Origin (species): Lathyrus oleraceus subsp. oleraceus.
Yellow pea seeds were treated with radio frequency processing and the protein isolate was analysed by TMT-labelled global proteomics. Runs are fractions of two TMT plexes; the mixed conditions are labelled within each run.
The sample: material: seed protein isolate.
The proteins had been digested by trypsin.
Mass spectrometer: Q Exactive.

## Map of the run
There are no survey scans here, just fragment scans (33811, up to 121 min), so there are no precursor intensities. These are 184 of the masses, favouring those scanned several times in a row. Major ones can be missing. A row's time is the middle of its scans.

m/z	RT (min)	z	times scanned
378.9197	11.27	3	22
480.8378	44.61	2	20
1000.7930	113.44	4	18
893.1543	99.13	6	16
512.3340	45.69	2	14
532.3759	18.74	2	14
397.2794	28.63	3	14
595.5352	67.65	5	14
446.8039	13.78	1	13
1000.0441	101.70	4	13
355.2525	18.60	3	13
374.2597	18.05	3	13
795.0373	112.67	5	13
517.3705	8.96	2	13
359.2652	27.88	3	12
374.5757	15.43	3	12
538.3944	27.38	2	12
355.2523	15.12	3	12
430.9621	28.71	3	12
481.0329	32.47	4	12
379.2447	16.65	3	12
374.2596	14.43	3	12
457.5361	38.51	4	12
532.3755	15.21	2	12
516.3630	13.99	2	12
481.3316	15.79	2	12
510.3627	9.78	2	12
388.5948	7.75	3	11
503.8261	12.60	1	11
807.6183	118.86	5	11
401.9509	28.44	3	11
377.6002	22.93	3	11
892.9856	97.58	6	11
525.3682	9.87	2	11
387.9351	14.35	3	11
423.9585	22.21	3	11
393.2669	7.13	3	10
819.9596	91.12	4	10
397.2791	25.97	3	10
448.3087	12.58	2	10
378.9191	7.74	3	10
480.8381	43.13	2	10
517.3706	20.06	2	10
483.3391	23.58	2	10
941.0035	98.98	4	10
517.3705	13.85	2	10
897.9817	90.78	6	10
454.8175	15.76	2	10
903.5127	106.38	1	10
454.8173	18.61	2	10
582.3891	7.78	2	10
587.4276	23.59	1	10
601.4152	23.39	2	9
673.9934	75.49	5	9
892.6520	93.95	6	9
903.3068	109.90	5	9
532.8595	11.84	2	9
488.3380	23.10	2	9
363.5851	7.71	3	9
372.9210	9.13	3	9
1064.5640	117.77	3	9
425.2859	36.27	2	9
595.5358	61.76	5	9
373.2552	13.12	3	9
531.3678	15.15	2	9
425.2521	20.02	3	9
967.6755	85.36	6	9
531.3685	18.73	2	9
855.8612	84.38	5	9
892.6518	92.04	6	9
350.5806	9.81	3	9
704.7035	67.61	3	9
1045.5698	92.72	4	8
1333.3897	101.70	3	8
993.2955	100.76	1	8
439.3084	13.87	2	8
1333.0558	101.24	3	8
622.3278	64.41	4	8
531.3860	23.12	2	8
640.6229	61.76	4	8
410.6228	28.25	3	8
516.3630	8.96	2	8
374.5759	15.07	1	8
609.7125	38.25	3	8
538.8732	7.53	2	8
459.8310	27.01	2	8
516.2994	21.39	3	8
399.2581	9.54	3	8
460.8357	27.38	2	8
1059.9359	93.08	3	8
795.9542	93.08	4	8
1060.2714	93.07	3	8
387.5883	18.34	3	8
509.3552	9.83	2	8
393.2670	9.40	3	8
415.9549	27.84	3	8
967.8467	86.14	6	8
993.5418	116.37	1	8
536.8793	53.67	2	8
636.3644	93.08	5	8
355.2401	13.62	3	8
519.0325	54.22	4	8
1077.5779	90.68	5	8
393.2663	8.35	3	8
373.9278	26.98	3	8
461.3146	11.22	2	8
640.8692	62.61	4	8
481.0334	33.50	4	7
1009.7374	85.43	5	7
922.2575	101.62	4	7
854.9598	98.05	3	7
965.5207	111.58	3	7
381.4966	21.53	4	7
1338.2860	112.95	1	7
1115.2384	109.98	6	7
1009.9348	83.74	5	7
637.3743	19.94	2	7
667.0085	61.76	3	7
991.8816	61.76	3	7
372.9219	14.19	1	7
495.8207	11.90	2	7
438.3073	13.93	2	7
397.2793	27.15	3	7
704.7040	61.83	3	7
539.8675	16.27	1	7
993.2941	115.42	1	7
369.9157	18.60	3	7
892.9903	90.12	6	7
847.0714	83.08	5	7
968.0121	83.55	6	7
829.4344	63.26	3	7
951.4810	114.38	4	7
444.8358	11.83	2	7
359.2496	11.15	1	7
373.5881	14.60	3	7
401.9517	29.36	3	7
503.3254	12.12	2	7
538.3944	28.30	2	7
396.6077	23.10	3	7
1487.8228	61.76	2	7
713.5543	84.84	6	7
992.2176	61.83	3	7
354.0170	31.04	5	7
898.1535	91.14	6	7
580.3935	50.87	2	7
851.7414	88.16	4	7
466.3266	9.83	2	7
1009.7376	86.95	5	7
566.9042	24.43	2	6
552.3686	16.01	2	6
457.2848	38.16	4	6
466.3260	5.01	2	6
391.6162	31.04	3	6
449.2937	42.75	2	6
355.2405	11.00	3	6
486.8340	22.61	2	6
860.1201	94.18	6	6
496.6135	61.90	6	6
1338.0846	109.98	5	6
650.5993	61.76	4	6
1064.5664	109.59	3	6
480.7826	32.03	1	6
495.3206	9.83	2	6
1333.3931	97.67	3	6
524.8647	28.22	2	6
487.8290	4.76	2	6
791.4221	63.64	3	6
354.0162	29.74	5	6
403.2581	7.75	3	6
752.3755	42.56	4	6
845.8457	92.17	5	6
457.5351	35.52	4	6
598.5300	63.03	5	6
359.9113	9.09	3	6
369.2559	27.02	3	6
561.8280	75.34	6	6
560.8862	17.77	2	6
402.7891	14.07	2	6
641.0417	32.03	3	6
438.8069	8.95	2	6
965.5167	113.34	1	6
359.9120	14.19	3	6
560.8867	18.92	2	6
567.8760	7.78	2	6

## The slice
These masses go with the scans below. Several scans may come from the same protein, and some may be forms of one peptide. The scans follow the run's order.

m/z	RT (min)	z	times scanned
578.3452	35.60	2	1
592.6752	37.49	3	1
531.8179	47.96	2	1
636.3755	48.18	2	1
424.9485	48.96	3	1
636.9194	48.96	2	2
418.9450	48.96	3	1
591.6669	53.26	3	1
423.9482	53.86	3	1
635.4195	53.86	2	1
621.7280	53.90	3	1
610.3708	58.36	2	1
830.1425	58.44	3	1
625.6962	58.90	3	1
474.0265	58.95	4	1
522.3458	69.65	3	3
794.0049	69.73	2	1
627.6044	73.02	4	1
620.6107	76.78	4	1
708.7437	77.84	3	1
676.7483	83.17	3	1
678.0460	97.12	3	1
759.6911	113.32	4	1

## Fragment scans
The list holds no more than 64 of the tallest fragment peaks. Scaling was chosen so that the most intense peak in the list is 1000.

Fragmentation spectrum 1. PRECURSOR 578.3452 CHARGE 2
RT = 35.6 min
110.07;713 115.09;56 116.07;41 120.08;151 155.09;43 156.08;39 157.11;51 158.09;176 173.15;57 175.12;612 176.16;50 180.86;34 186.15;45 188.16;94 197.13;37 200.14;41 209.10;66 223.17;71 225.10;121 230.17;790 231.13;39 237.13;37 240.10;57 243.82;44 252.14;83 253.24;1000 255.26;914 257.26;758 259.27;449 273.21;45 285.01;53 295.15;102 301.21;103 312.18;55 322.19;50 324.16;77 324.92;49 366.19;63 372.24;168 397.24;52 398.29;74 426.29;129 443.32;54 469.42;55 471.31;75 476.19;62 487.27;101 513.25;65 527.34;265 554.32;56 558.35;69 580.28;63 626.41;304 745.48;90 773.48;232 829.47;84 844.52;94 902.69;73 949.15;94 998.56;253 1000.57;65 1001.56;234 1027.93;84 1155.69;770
Ranking:
- (+229.16)-PVTVFAHR 99%
From: Glyceraldehyde-3-phosphate dehydrogenase, cytosolic (GAPC1, P34922)
Peak identities:
110.07,H immonium
120.08,F immonium
157.11,y1-H2O
158.09,y1-NH3
175.12,y1
230.17,intact tag
295.15,y2-NH3
312.18,y2
366.19,y3-NH3
398.29,a2
426.29,b2
513.25,y4-NH3
527.34,b3
626.41,b4
745.48,a5
773.48,b5
829.47,y7
844.52,b6
1155.69,precursor

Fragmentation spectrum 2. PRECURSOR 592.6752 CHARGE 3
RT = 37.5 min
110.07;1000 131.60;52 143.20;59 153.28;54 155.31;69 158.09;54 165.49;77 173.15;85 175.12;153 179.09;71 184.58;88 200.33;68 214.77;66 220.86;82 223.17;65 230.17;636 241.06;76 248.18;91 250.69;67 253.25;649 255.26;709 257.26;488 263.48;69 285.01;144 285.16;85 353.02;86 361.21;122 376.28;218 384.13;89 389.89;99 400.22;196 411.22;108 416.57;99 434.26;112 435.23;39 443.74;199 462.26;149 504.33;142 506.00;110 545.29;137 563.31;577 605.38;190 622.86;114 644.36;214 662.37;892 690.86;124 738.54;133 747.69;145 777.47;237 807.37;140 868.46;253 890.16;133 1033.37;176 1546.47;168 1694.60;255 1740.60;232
Ranking:
- (+229.16)-MTTVHSITATQK(+229.16) 99%
From: Glyceraldehyde-3-phosphate dehydrogenase, cytosolic (GAPC1, P34922)
Peak identities:
110.07,H immonium
230.17,intact tag
361.21,b1
376.28,y1
400.22,b5^2
434.26,a2
443.74,b6^2
462.26,b2
504.33,y2
545.29,b3-H2O
563.31,b3
605.38,y3
644.36,b4-H2O
662.37,b4
777.47,y5
868.46,b6-H2O

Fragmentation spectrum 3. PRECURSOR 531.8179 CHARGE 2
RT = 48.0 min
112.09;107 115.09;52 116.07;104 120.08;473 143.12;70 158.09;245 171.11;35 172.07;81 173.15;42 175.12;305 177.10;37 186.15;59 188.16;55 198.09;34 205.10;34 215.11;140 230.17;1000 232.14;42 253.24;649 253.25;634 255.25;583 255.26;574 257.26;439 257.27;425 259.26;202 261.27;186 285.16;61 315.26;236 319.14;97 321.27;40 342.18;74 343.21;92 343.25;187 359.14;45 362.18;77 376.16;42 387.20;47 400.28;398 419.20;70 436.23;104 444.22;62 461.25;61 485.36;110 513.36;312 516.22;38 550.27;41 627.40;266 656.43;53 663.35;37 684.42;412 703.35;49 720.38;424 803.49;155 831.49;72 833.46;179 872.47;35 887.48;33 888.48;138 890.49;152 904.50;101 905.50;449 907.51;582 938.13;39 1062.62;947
Ranking:
- (+229.16)-IGINGFGR 99%
From: Glyceraldehyde-3-phosphate dehydrogenase, cytosolic (GAPC1, P34922)
Peak identities:
112.09,R-NH3 immonium
120.08,F immonium
158.09,y1-NH3
175.12,y1
215.11,y2-NH3
230.17,intact tag
232.14,y2
285.16,internal GIN
315.26,a1
319.14,internal NGF
342.18,internal GING
343.25,b1
362.18,y3-NH3
376.16,internal NGFG
400.28,b2
419.20,y4-NH3
436.23,y4
485.36,a3
513.36,b3
550.27,y5
627.40,b4
656.43,a5
663.35,y6
684.42,b5
703.35,y7-NH3
720.38,y7
803.49,a6
831.49,b6
1062.62,precursor

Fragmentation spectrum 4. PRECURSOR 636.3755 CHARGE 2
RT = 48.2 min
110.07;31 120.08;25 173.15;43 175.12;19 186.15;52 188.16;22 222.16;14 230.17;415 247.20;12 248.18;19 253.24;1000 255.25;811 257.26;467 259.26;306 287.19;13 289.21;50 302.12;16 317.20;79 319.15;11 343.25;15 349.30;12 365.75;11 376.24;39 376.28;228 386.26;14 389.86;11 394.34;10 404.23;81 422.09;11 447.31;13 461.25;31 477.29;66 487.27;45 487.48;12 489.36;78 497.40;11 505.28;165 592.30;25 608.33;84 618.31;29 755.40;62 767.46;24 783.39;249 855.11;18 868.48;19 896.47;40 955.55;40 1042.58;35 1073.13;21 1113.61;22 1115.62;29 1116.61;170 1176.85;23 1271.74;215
Ranking:
- (+229.16)-SSTMFIK(+229.16) 95%
From: Uncharacterized protein (KIW84_036123, A0A9D4Y434)
Peak identities:
120.08,F immonium
230.17,intact tag
289.21,a1
317.20,b1
376.24,a2
376.28,y1
404.23,b2
477.29,a3
487.27,b3-H2O
489.36,y2
505.28,b3
618.31,b4-H2O
755.40,a5
767.46,y4
783.39,b5
868.48,a6
896.47,b6
955.55,y6
1271.74,precursor

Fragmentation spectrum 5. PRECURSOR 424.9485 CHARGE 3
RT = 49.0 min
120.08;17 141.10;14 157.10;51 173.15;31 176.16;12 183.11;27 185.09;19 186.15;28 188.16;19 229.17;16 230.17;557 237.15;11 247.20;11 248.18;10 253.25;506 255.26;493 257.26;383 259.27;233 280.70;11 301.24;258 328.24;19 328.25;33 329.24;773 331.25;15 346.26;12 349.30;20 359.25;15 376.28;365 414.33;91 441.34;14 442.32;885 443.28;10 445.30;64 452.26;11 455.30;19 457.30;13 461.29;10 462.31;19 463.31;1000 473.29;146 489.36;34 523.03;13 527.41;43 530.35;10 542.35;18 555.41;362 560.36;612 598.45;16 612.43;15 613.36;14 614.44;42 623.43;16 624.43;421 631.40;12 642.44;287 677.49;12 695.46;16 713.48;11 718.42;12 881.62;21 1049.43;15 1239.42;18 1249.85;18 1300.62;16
Ranking:
- (+229.16)-VIISAPSK(+229.16) 99%
From: Glyceraldehyde-3-phosphate dehydrogenase, cytosolic (GAPC1, P34922)
Peak identities:
157.10,internal PS-CO
185.09,internal PS
230.17,intact tag
301.24,a1
329.24,b1
359.25,y1-NH3
376.28,y1
414.33,a2
442.32,b2
445.30,y2-H2O
463.31,y2
527.41,a3
542.35,y3-H2O
555.41,b3
560.36,y3
614.44,a4
624.43,b4-H2O
631.40,y4
642.44,b4
695.46,b5-H2O
713.48,b5

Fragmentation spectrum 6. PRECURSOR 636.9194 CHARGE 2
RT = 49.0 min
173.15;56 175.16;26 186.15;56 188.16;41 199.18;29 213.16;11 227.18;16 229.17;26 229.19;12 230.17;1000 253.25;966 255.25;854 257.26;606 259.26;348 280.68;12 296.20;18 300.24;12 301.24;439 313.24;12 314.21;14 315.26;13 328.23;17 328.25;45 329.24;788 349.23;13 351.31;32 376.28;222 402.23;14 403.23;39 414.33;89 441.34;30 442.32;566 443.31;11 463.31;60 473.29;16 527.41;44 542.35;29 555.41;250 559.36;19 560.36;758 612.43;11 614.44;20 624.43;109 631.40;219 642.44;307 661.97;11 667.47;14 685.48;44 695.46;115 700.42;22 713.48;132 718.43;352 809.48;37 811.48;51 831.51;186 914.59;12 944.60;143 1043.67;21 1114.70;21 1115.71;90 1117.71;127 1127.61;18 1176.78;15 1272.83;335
The same neutral mass as scan 5, at another charge and at about the same time. The peaks in common include that scan's b2, b3, b4, b5, y1, y2, y3 and y4.
Ranking:
- (+229.16)-VIISAPSK(+229.16) 99%
From: Glyceraldehyde-3-phosphate dehydrogenase, cytosolic (GAPC1, P34922)
Peak identities:
199.18,internal II-CO
227.18,internal II
230.17,intact tag
296.20,internal IIS-H2O
301.24,a1
314.21,internal IIS
329.24,b1
376.28,y1
414.33,a2
442.32,b2
463.31,y2
527.41,a3
542.35,y3-H2O
555.41,b3
560.36,y3
614.44,a4
624.43,b4-H2O
631.40,y4
642.44,b4
685.48,a5
695.46,b5-H2O
700.42,y5-H2O
713.48,b5
718.43,y5
831.51,y6
944.60,y7
1272.83,precursor

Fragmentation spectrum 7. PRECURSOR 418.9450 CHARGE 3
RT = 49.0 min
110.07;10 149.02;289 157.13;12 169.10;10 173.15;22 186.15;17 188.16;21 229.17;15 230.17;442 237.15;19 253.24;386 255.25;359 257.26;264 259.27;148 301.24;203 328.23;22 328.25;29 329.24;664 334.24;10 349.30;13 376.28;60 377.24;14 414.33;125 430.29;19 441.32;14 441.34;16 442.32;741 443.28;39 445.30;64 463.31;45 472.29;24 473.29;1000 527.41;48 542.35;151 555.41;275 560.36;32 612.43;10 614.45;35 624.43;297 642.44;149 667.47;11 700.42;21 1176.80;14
Ranking: unidentified

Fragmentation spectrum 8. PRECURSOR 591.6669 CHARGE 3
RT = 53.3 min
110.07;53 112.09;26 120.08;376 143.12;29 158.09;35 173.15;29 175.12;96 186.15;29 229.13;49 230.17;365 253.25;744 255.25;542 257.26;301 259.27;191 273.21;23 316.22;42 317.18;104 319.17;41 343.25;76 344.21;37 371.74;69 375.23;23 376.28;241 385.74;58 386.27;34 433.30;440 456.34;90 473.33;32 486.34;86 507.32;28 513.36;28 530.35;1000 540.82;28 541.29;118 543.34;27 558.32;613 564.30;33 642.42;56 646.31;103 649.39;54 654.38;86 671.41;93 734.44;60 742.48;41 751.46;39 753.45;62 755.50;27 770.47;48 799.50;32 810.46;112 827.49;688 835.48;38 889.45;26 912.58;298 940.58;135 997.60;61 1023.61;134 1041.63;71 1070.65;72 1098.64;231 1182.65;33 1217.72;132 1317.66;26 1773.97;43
Ranking:
- (+229.16)-LIWLESRPTESGR 90%
From: Peptidase S9 prolyl oligopeptidase catalytic domain-containing protein (KIW84_054972, A0A9D4WX24)
Peak identities:
112.09,R-NH3 immonium
158.09,y1-NH3
175.12,y1
230.17,intact tag
319.17,y3
343.25,b1
456.34,b2
642.42,b3
646.31,y6
755.50,b4
889.45,y8
1317.66,y11
Likely interfering peptide: (+229.16)-RGDIVGITGFPGK(+229.16), charge 3, m/z 592.36; its peaks: y1 376.28, y2 433.30, y3 530.35, b3 558.32, b4 671.41, y5 734.44, b5 770.47, b6 827.49, y6 835.48, b7 940.58, b8 1041.63, b9 1098.64

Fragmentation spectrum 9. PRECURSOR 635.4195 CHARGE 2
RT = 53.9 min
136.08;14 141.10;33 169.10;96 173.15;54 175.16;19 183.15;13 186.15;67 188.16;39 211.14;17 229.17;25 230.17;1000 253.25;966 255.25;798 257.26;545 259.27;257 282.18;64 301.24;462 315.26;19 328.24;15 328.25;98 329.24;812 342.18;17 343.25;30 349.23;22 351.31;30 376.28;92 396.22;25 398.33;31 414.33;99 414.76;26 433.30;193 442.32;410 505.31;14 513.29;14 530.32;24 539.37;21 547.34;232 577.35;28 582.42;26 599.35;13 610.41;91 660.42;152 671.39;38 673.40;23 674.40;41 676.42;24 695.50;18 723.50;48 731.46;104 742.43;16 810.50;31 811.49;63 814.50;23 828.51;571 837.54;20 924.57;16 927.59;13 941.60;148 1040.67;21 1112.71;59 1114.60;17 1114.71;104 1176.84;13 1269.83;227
Ranking:
- (+229.16)-VLPALNGK(+229.16) 99%
From: Glyceraldehyde-3-phosphate dehydrogenase, cytosolic (GAPC1, P34922)
Peak identities:
141.10,internal PA-CO
169.10,internal PA
183.15,internal LP-CO
211.14,internal LP
230.17,intact tag
282.18,internal LPA
301.24,a1
329.24,b1
376.28,y1
396.22,internal PALN
414.33,a2
414.76,y6^2
433.30,y2
442.32,b2
530.32,y3-NH3
539.37,b3
547.34,y3
582.42,a4
610.41,b4
660.42,y4
695.50,a5
723.50,b5
731.46,y5
811.49,y6-NH3
828.51,y6
837.54,b6
924.57,y7-NH3
941.60,y7
1269.83,precursor

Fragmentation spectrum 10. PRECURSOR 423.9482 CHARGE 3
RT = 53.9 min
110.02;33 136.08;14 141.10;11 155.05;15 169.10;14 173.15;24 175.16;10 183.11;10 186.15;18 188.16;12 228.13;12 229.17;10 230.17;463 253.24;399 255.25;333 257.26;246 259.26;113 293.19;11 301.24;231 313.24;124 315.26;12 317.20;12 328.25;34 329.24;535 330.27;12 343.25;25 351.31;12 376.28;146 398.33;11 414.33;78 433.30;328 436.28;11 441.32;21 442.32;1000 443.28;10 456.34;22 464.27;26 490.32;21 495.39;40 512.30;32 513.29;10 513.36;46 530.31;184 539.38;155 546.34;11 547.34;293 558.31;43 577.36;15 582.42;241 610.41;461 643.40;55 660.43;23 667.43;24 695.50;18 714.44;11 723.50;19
The same neutral mass as scan 9, at another charge and at about the same time. The peaks in common include scan 9's b2, b3, b4, b5, y1, y2, y3 and y4.
Ranking:
- (+229.16)-VLPALNGK(+229.16) 99%
From: Glyceraldehyde-3-phosphate dehydrogenase, cytosolic (GAPC1, P34922)
Peak identities:
141.10,internal PA-CO
169.10,internal PA
228.13,internal LN
230.17,intact tag
301.24,a1
329.24,b1
376.28,y1
414.33,a2
433.30,y2
442.32,b2
530.31,y3-NH3
539.38,b3
547.34,y3
582.42,a4
610.41,b4
643.40,y4-NH3
660.43,y4
695.50,a5
714.44,y5-NH3
723.50,b5

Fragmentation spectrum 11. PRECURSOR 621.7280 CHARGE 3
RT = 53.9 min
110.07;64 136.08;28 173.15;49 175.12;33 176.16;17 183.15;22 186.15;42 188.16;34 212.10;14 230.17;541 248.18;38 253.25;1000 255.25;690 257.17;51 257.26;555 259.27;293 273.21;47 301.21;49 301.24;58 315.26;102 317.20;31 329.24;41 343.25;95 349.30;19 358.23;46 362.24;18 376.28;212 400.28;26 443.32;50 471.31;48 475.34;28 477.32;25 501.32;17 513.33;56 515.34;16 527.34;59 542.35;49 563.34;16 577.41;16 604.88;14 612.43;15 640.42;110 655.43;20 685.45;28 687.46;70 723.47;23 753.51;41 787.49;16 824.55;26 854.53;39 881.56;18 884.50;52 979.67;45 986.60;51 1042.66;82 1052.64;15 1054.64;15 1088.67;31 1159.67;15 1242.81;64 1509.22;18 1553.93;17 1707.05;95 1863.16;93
Ranking:
- (+229.16)-AGIALNDK(+229.16)FVK(+229.16) 90%
From: Glyceraldehyde-3-phosphate dehydrogenase, cytosolic (GAPC1, P34922)
Peak identities:
230.17,intact tag
273.21,a1
301.21,b1
358.23,b2
376.28,y1
443.32,a3
471.31,b3
475.34,y2
542.35,b4
655.43,b5
884.50,b7
979.67,y4
1863.16,precursor
Likely interfering peptide: (+229.16)-SPLLLQM(+15.99)NPIHK(+229.16), charge 3, m/z 622.38; its peaks: y2 513.33, b3 527.34, b4 640.42, y4 723.47, b5 753.51

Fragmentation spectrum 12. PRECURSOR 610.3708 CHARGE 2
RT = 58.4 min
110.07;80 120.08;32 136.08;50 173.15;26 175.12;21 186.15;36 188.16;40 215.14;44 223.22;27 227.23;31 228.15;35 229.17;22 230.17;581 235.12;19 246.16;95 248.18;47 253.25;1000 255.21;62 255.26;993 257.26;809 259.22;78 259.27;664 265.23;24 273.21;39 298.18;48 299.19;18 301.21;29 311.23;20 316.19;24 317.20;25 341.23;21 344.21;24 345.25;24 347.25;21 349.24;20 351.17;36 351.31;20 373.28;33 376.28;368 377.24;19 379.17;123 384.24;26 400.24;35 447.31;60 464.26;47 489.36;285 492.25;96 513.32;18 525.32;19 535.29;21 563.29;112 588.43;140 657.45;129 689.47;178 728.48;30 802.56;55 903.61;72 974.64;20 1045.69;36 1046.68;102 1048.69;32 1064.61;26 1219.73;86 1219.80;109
Ranking:
- [+229.1629]-C[+45.9877]LAPLAK[+229.1629] 60%
From: Glyceraldehyde-3-phosphate dehydrogenase, cytosolic (GAPC1, P34922), if the peptide is right
Peak identities:
230.17,intact tag
351.17,a1
376.28,y1
379.17,b1
447.31,y2
464.26,a2
492.25,b2
535.29,a3
563.29,b3
657.45,y4
728.48,y5
1219.73,precursor

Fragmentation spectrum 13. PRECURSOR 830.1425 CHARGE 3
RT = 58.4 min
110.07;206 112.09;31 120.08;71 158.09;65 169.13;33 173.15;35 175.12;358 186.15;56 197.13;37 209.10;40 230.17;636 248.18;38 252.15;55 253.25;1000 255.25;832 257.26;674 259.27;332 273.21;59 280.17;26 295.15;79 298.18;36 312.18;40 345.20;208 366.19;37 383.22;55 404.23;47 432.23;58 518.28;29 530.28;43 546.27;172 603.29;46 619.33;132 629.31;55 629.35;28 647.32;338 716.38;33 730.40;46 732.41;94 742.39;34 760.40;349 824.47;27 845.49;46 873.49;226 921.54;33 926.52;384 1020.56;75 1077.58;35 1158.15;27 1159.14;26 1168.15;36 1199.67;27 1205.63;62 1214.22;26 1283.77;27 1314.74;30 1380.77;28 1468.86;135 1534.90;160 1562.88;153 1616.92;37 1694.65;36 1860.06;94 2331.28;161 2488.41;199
Compared with scan 1, the neutral mass is about 1332.73 Da heavier. The peaks in common include scan 1's y1 and y2. Shifted by that mass: that scan's b3 to 1860.06 (b13 here).
Ranking:
- (+229.16)-DSNTLLFGQK(+229.16)PVTVFAHR 99%
From: Glyceraldehyde-3-phosphate dehydrogenase, cytosolic (GAPC1, P34922)
Peak identities:
110.07,H immonium
112.09,R-NH3 immonium
120.08,F immonium
158.09,y1-NH3
169.13,internal PV-CO
175.12,y1
197.13,internal PV
209.10,internal AH
230.17,intact tag
280.17,internal PVT-H2O
295.15,y2-NH3
298.18,internal PVT
312.18,y2
345.20,b1
366.19,y3-NH3
383.22,y3
404.23,a2
432.23,b2
518.28,a3
530.28,y4
546.27,b3
619.33,a4
629.31,b4-H2O
629.35,y5
647.32,b4
730.40,y6
732.41,a5
742.39,b5-H2O
760.40,b5
824.47,precursor-NH3^3
845.49,a6
873.49,b6
926.52,y8
1020.56,b7
1077.58,b8
1205.63,b9
1283.77,y9
1468.86,y11
1534.90,a10
1562.88,b10
1860.06,b13
2488.41,precursor

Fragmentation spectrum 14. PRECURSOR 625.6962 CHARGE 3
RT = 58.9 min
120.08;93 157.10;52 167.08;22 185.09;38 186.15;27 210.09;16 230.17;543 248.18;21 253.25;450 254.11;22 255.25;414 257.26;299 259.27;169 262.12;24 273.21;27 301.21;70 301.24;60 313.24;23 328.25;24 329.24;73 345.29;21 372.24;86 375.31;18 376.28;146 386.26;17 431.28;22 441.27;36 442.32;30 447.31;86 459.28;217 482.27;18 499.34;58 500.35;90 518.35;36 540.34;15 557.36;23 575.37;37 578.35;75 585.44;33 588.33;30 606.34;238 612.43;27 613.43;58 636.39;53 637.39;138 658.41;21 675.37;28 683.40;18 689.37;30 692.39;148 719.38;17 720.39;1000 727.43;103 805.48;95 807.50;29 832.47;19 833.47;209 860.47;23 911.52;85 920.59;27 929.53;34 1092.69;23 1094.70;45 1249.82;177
Ranking:
- (+229.16)-AASFNIIPSST(-18.01)GAAK(+229.16) 65%
- (+229.16)-AASFNIIPSS(-18.01)TGAAK(+229.16) 25%
Positional isomers that this scan does not fully resolve.
From: Glyceraldehyde-3-phosphate dehydrogenase, cytosolic (GAPC1, P34922)
Peak identities, assuming the first:
120.08,F immonium
157.10,internal PS-CO
167.08,internal PS-H2O
185.09,internal PS
230.17,intact tag
262.12,internal FN
273.21,a1
301.21,b1
372.24,b2
376.28,y1
431.28,a3
441.27,b3-H2O
447.31,y2
459.28,b3
518.35,y3
557.36,y4-H2O
575.37,y4
578.35,y10^2
588.33,b4-H2O
606.34,b4
658.41,y5
692.39,a5
720.39,b5
727.43,y6-H2O
805.48,a6
832.47,y7
833.47,b6
911.52,y8-H2O
929.53,y8

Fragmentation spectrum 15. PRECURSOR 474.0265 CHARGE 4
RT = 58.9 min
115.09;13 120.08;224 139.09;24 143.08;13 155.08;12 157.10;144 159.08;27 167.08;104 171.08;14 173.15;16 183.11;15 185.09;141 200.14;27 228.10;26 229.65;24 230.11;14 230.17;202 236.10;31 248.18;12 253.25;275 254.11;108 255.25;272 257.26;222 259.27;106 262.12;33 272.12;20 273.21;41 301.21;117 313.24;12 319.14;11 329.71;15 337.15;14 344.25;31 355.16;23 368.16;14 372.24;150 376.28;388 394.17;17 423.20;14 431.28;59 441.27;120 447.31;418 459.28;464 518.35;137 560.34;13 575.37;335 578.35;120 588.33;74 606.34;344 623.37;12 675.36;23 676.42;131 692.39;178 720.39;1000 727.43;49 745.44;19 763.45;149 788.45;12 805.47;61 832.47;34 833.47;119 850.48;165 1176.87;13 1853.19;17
Ranking:
- (+229.16)-AASFNIIPSSTGAAK(+229.16) 99%
From: Glyceraldehyde-3-phosphate dehydrogenase, cytosolic (GAPC1, P34922)
Peak identities:
115.09,internal AA-CO
120.08,F immonium
143.08,internal AA
157.10,internal PS-CO
159.08,internal AS
167.08,internal PS-H2O
185.09,internal PS
230.11,internal TGA
230.17,intact tag
254.11,internal PSS-H2O
262.12,internal FN
272.12,internal PSS
273.21,a1
301.21,b1
329.71,y5-H2O^2
344.25,a2
372.24,b2
376.28,y1
431.28,a3
441.27,b3-H2O
447.31,y2
459.28,b3
518.35,y3
575.37,y4
578.35,y10-H2O^2
588.33,b4-H2O
606.34,b4
676.42,y5
692.39,a5
720.39,b5
745.44,y6-H2O
763.45,y6
805.47,a6
832.47,y7-H2O
833.47,b6
850.48,y7

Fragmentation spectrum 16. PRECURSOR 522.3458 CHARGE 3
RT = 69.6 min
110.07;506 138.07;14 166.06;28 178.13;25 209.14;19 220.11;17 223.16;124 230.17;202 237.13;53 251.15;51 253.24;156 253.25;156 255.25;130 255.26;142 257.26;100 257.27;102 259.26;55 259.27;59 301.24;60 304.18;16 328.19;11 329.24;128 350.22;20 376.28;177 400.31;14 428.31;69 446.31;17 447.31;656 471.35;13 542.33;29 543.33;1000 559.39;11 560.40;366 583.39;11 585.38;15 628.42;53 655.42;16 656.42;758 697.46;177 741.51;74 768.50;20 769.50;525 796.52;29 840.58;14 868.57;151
Ranking:
- (+229.16)-VVDLIVHIAK(+229.16) 99%
From: Glyceraldehyde-3-phosphate dehydrogenase, cytosolic (GAPC1, P34922)
Peak identities:
110.07,H immonium
209.14,internal VH-CO
223.16,internal HI-CO
230.17,intact tag
237.13,internal VH
251.15,internal HI
301.24,a1
328.19,internal VDL
329.24,b1
350.22,internal IVH
376.28,y1
400.31,a2
428.31,b2
447.31,y2
543.33,b3
560.40,y3
628.42,a4
656.42,b4
697.46,y4
741.51,a5
769.50,b5
796.52,y5
840.58,a6
868.57,b6

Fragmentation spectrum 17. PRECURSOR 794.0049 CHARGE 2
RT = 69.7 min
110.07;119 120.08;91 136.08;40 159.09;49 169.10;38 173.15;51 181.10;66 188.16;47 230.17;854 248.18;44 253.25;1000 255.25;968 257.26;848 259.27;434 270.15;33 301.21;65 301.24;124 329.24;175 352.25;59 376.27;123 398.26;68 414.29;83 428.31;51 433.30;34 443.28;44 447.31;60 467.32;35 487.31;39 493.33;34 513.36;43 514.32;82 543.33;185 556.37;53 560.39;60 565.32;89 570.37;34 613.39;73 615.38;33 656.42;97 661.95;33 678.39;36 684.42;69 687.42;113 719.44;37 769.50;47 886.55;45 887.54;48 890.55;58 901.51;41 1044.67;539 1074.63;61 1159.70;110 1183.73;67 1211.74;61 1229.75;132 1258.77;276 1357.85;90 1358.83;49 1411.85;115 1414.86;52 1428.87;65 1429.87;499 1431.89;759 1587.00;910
Ranking: none found

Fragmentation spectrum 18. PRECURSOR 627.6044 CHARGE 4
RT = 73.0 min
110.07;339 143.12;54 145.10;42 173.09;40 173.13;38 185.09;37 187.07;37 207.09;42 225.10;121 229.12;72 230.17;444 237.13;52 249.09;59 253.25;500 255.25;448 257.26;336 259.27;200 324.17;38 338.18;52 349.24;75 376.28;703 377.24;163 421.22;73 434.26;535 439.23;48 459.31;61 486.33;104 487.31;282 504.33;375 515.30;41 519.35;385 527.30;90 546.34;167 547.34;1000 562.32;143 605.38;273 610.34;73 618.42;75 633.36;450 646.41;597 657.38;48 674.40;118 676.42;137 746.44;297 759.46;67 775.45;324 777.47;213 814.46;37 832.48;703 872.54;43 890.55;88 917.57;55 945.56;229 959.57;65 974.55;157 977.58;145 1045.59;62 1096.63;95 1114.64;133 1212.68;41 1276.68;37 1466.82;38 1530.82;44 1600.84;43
Compared with scan 2, the neutral mass is about 731.38 Da heavier. The peaks in common include that scan's y1, y2, y3 and y5.
Ranking:
- (+229.16)-FGIVEGLM(+15.99)TTVHSITATQK(+229.16) 95%
- (+229.16)-FGIVEGLM(+15.99)STIHSITATQK(+229.16) 5%
The fragments do not clearly separate these candidates.
From: Glyceraldehyde-3-phosphate dehydrogenase, cytosolic (GAPC1, P34922)
Peak identities, assuming the first:
110.07,H immonium
145.10,internal TA-CO
173.09,internal TA
187.07,internal EG
207.09,internal HS-H2O
225.10,internal HS
229.12,internal VE
230.17,intact tag
237.13,internal VH
249.09,internal M(+15.99)T
324.17,internal VHS
338.18,internal TVH
349.24,a1
376.28,y1
377.24,b1
434.26,b2
439.23,internal TTVH
486.33,y2-H2O
487.31,y2-NH3
504.33,y2
519.35,a3
547.34,b3
605.38,y3
618.42,a4
646.41,b4
676.42,y4
759.46,y5-H2O
775.45,b5
777.47,y5
814.46,b6-H2O
832.48,b6
872.54,y6-H2O
890.55,y6
917.57,a7
945.56,b7
959.57,y7-H2O
977.58,y7
1096.63,y8-H2O
1114.64,y8
1276.68,b10-H2O
1466.82,b12-CH4SO
1530.82,b12
Likely interfering peptide: (+229.16)-FANALLDAVQSM(+15.99)K(+229.16), charge 3, m/z 628.02; its peaks: b3 562.32, y3 610.34, b4 633.36, b5 746.44, b7 974.55, b8 1045.59

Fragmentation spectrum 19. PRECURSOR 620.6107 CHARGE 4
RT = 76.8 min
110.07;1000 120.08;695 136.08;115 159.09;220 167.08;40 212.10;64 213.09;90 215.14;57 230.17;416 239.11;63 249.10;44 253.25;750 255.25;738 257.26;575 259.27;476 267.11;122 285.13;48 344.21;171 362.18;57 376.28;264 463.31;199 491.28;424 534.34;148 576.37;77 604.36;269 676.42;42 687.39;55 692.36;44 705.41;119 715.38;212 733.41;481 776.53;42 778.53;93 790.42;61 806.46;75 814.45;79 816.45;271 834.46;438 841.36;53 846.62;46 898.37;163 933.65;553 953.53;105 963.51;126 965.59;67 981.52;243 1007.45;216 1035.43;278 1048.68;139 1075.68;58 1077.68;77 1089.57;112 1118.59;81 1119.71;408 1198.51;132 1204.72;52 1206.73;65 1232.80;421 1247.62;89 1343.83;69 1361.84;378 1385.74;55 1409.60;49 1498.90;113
Ranking:
- (+229.16)-NFIETFHEIADSLK(+229.16)K(+229.16) 99%
From: Ran-binding protein 1 c (KIW84_012648, A0A9D5BI24)
Peak identities:
110.07,H immonium
120.08,F immonium
230.17,intact tag
239.11,internal HE-CO
249.10,internal HE-H2O
267.11,internal HE
285.13,internal FH
344.21,b1
376.28,y1
491.28,b2
576.37,a3
604.36,b3
705.41,a4
733.41,b4
806.46,a5
816.45,b5-H2O
834.46,b5
846.62,y3
933.65,y4
953.53,a6
963.51,b6-H2O
981.52,b6
1048.68,y5
1118.59,b7
1119.71,y6
1232.80,y7
1247.62,b8
1343.83,y8-H2O
1361.84,y8
1498.90,y9

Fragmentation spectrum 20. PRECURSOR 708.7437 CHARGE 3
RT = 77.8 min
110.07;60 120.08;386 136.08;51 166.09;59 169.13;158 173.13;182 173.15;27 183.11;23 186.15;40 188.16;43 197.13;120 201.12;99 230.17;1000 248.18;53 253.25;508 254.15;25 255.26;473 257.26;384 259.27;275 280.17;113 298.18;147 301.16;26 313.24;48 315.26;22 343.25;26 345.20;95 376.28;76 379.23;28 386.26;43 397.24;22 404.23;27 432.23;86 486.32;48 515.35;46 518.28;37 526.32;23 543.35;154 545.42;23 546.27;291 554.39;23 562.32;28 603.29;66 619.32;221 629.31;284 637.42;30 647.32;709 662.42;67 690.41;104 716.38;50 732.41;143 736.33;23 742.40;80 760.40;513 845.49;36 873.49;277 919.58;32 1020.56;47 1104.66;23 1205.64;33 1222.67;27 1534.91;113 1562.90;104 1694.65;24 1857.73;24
Against scan 13, the neutral mass is about 364.20 Da lighter. The peaks in common include scan 13's b2, b3, b4, b5, b6, b7, b9 and b10. Moved by the same mass: that scan's y4 to 166.09 (y1 here), y8 to 562.32 (y5 here), y9 to 919.58 (y6 here), y11 to 1104.66 (y8 here).
Ranking:
- (+229.16)-DSNTLLFGQK(+229.16)PVTVF 99%
From: Glyceraldehyde-3-phosphate dehydrogenase, cytosolic (GAPC1, P34922)
Peak identities:
120.08,F immonium
166.09,y1
230.17,intact tag
280.17,internal PVT-H2O
298.18,internal PVT
345.20,b1
397.24,internal PVTV
404.23,a2
432.23,b2
518.28,a3
543.35,internal GQK(+229.16)
546.27,b3
554.39,internal K(+229.16)PV
562.32,y5
619.32,a4
629.31,b4-H2O
647.32,b4
690.41,internal FGQK(+229.16)
732.41,a5
742.40,b5-H2O
760.40,b5
845.49,a6
873.49,b6
919.58,y6
1020.56,b7
1104.66,y8
1205.64,b9
1534.91,a10
1562.90,b10

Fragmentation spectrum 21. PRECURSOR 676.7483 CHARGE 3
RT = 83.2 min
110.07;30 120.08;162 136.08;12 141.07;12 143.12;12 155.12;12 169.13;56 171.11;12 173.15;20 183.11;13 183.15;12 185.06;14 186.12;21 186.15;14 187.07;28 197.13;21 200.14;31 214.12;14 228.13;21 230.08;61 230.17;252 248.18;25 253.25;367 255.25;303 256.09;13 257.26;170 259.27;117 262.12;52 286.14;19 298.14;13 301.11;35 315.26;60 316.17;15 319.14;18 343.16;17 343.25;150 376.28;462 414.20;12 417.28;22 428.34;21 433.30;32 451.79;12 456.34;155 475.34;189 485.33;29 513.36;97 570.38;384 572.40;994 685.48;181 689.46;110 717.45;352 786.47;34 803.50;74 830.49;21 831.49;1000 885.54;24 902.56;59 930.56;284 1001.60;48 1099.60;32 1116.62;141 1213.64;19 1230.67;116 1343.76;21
Ranking:
- (+229.16)-LIGGFNVADNIIPVK(+229.16) 99%
From: Peptidase S9 prolyl oligopeptidase catalytic domain-containing protein (KIW84_054972, A0A9D4WX24)
Peak identities:
120.08,F immonium
143.12,internal IG-CO
169.13,internal PV-CO
171.11,internal IG
186.12,internal NV-CO
187.07,internal AD
197.13,internal PV
200.14,internal NI-CO
214.12,internal NV
228.13,internal NI
230.08,internal DN
230.17,intact tag
262.12,internal FN
286.14,internal VAD
301.11,internal ADN
315.26,a1
319.14,internal GFN
343.16,internal DNI
343.25,b1
376.28,y1
414.20,internal ADNI
428.34,a2
456.34,b2
475.34,y2
513.36,b3
570.38,b4
572.40,y3
685.48,y4
689.46,a5
717.45,b5
803.50,a6
831.49,b6
902.56,a7
930.56,b7
1001.60,b8
1099.60,b9-NH3
1116.62,b9
1213.64,b10-NH3
1230.67,b10
1343.76,b11

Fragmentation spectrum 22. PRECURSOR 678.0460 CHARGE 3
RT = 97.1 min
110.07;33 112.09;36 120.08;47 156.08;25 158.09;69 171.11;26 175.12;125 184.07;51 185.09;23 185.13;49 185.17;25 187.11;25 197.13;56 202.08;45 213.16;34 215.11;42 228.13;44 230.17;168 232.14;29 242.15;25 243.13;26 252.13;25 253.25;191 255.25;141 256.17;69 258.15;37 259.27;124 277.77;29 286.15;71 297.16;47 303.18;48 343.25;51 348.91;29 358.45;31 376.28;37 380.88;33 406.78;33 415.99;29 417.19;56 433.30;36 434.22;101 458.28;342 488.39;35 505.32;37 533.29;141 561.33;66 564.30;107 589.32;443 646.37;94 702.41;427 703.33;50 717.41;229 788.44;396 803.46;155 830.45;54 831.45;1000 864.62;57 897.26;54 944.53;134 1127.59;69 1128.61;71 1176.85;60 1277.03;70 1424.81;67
Ranking:
- (+229.16)-IDMLEINSVAALVMAGR 99%
From: Signal recognition particle subunit SRP72 (KIW84_072006, A0A9D4VM97)
Peak identities:
112.09,R-NH3 immonium
158.09,y1-NH3
171.11,internal VA
175.12,y1
184.07,internal NS-H2O
185.13,internal AL
185.17,internal LV-CO
187.11,internal SV
202.08,internal NS
213.16,internal LV
215.11,y2-NH3
228.13,internal IN
230.17,intact tag
232.14,y2
242.15,internal VAA
243.13,internal LE
256.17,internal AAL
258.15,internal SVA
286.15,y3-NH3
303.18,y3
343.25,b1
417.19,y4-NH3
434.22,y4
458.28,b2
533.29,y5
561.33,a3
589.32,b3
646.37,y6
702.41,b4
717.41,y7
788.44,y8
803.46,a5
831.45,b5
944.53,b6
1127.59,b8-H2O
1128.61,b8-H2O M+1

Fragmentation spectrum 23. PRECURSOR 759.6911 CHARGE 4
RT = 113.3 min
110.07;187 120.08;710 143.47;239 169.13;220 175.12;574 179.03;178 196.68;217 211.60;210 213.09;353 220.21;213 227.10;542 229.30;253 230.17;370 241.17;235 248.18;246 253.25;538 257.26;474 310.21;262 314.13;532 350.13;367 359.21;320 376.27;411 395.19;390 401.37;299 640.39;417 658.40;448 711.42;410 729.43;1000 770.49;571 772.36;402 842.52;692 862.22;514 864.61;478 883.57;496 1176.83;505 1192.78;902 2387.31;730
Ranking:
- (+229.16)-ELVSALPDMFPESVVPVLLQAALLVR 90%
From: Signal recognition particle subunit SRP72 (KIW84_072006, A0A9D4VM97)
Peak identities:
120.08,F immonium
175.12,y1
213.09,internal PD
227.10,internal PE
230.17,intact tag
310.21,internal PVL
314.13,internal PES
359.21,b1
640.39,b4-H2O
658.40,b4
711.42,b5-H2O
729.43,b5
770.49,y7
842.52,b6
883.57,y8
1192.78,y11

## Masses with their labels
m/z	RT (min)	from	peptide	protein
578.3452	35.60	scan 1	(+229.16)-PVTVFAHR	GAPC1
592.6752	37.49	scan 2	(+229.16)-MTTVHSITATQK(+229.16)	GAPC1
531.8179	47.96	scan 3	(+229.16)-IGINGFGR	GAPC1
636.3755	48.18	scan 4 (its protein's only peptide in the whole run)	(+229.16)-SSTMFIK(+229.16)	Uncharacterized protein (A0A9D4Y434) (rests on one peptide)
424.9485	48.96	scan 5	(+229.16)-VIISAPSK(+229.16)	GAPC1
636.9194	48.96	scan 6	(+229.16)-VIISAPSK(+229.16)	GAPC1
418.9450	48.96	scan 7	not assigned	-
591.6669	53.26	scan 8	(+229.16)-LIWLESRPTESGR	Peptidase S9 prolyl oligopeptidase catalytic domain-containing protein (A0A9D4WX24)
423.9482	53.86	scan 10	(+229.16)-VLPALNGK(+229.16)	GAPC1
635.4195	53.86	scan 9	(+229.16)-VLPALNGK(+229.16)	GAPC1
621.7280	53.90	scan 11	(+229.16)-AGIALNDK(+229.16)FVK(+229.16)	GAPC1
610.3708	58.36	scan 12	[+229.1629]-C[+45.9877]LAPLAK[+229.1629] (uncertain)	GAPC1, if the peptide is right
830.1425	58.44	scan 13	(+229.16)-DSNTLLFGQK(+229.16)PVTVFAHR	GAPC1
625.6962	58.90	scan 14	(+229.16)-AASFNIIPSST(-18.01)GAAK(+229.16) (site uncertain)	GAPC1
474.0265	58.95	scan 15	(+229.16)-AASFNIIPSSTGAAK(+229.16)	GAPC1
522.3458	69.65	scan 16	(+229.16)-VVDLIVHIAK(+229.16)	GAPC1
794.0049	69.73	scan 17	not assigned	-
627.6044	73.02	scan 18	(+229.16)-FGIVEGLM(+15.99)TTVHSITATQK(+229.16)	GAPC1
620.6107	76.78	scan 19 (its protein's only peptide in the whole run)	(+229.16)-NFIETFHEIADSLK(+229.16)K(+229.16)	Ran-binding protein 1 c (A0A9D5BI24) (rests on one peptide)
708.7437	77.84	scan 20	(+229.16)-DSNTLLFGQK(+229.16)PVTVF	GAPC1
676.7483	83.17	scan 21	(+229.16)-LIGGFNVADNIIPVK(+229.16)	Peptidase S9 prolyl oligopeptidase catalytic domain-containing protein (A0A9D4WX24)
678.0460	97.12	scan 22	(+229.16)-IDMLEINSVAALVMAGR	Signal recognition particle subunit SRP72 (A0A9D4VM97)
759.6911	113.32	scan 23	(+229.16)-ELVSALPDMFPESVVPVLLQAALLVR	Signal recognition particle subunit SRP72 (A0A9D4VM97)

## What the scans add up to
- Scans 1, 2, 3, 5, 6, 9, 10, 11, 13, 14, 15, 16, 18 and 20: 11 peptides of Glyceraldehyde-3-phosphate dehydrogenase, cytosolic (GAPC1, P34922). These scans cover residues 7-14, 66-83, 122-129, 171-189, 204-218, 223-230, 302-312 and 327-336 of its 338 residues. Scan 12 may belong here too.
- Scans 8 and 21: 2 peptides of Peptidase S9 prolyl oligopeptidase catalytic domain-containing protein (KIW84_054972, A0A9D4WX24). These scans cover residues 111-123 and 724-738 of its 743 residues.
- Scans 22 and 23: 2 peptides of Signal recognition particle subunit SRP72 (KIW84_072006, A0A9D4VM97). These scans cover residues 144-160 and 336-361 of its 669 residues.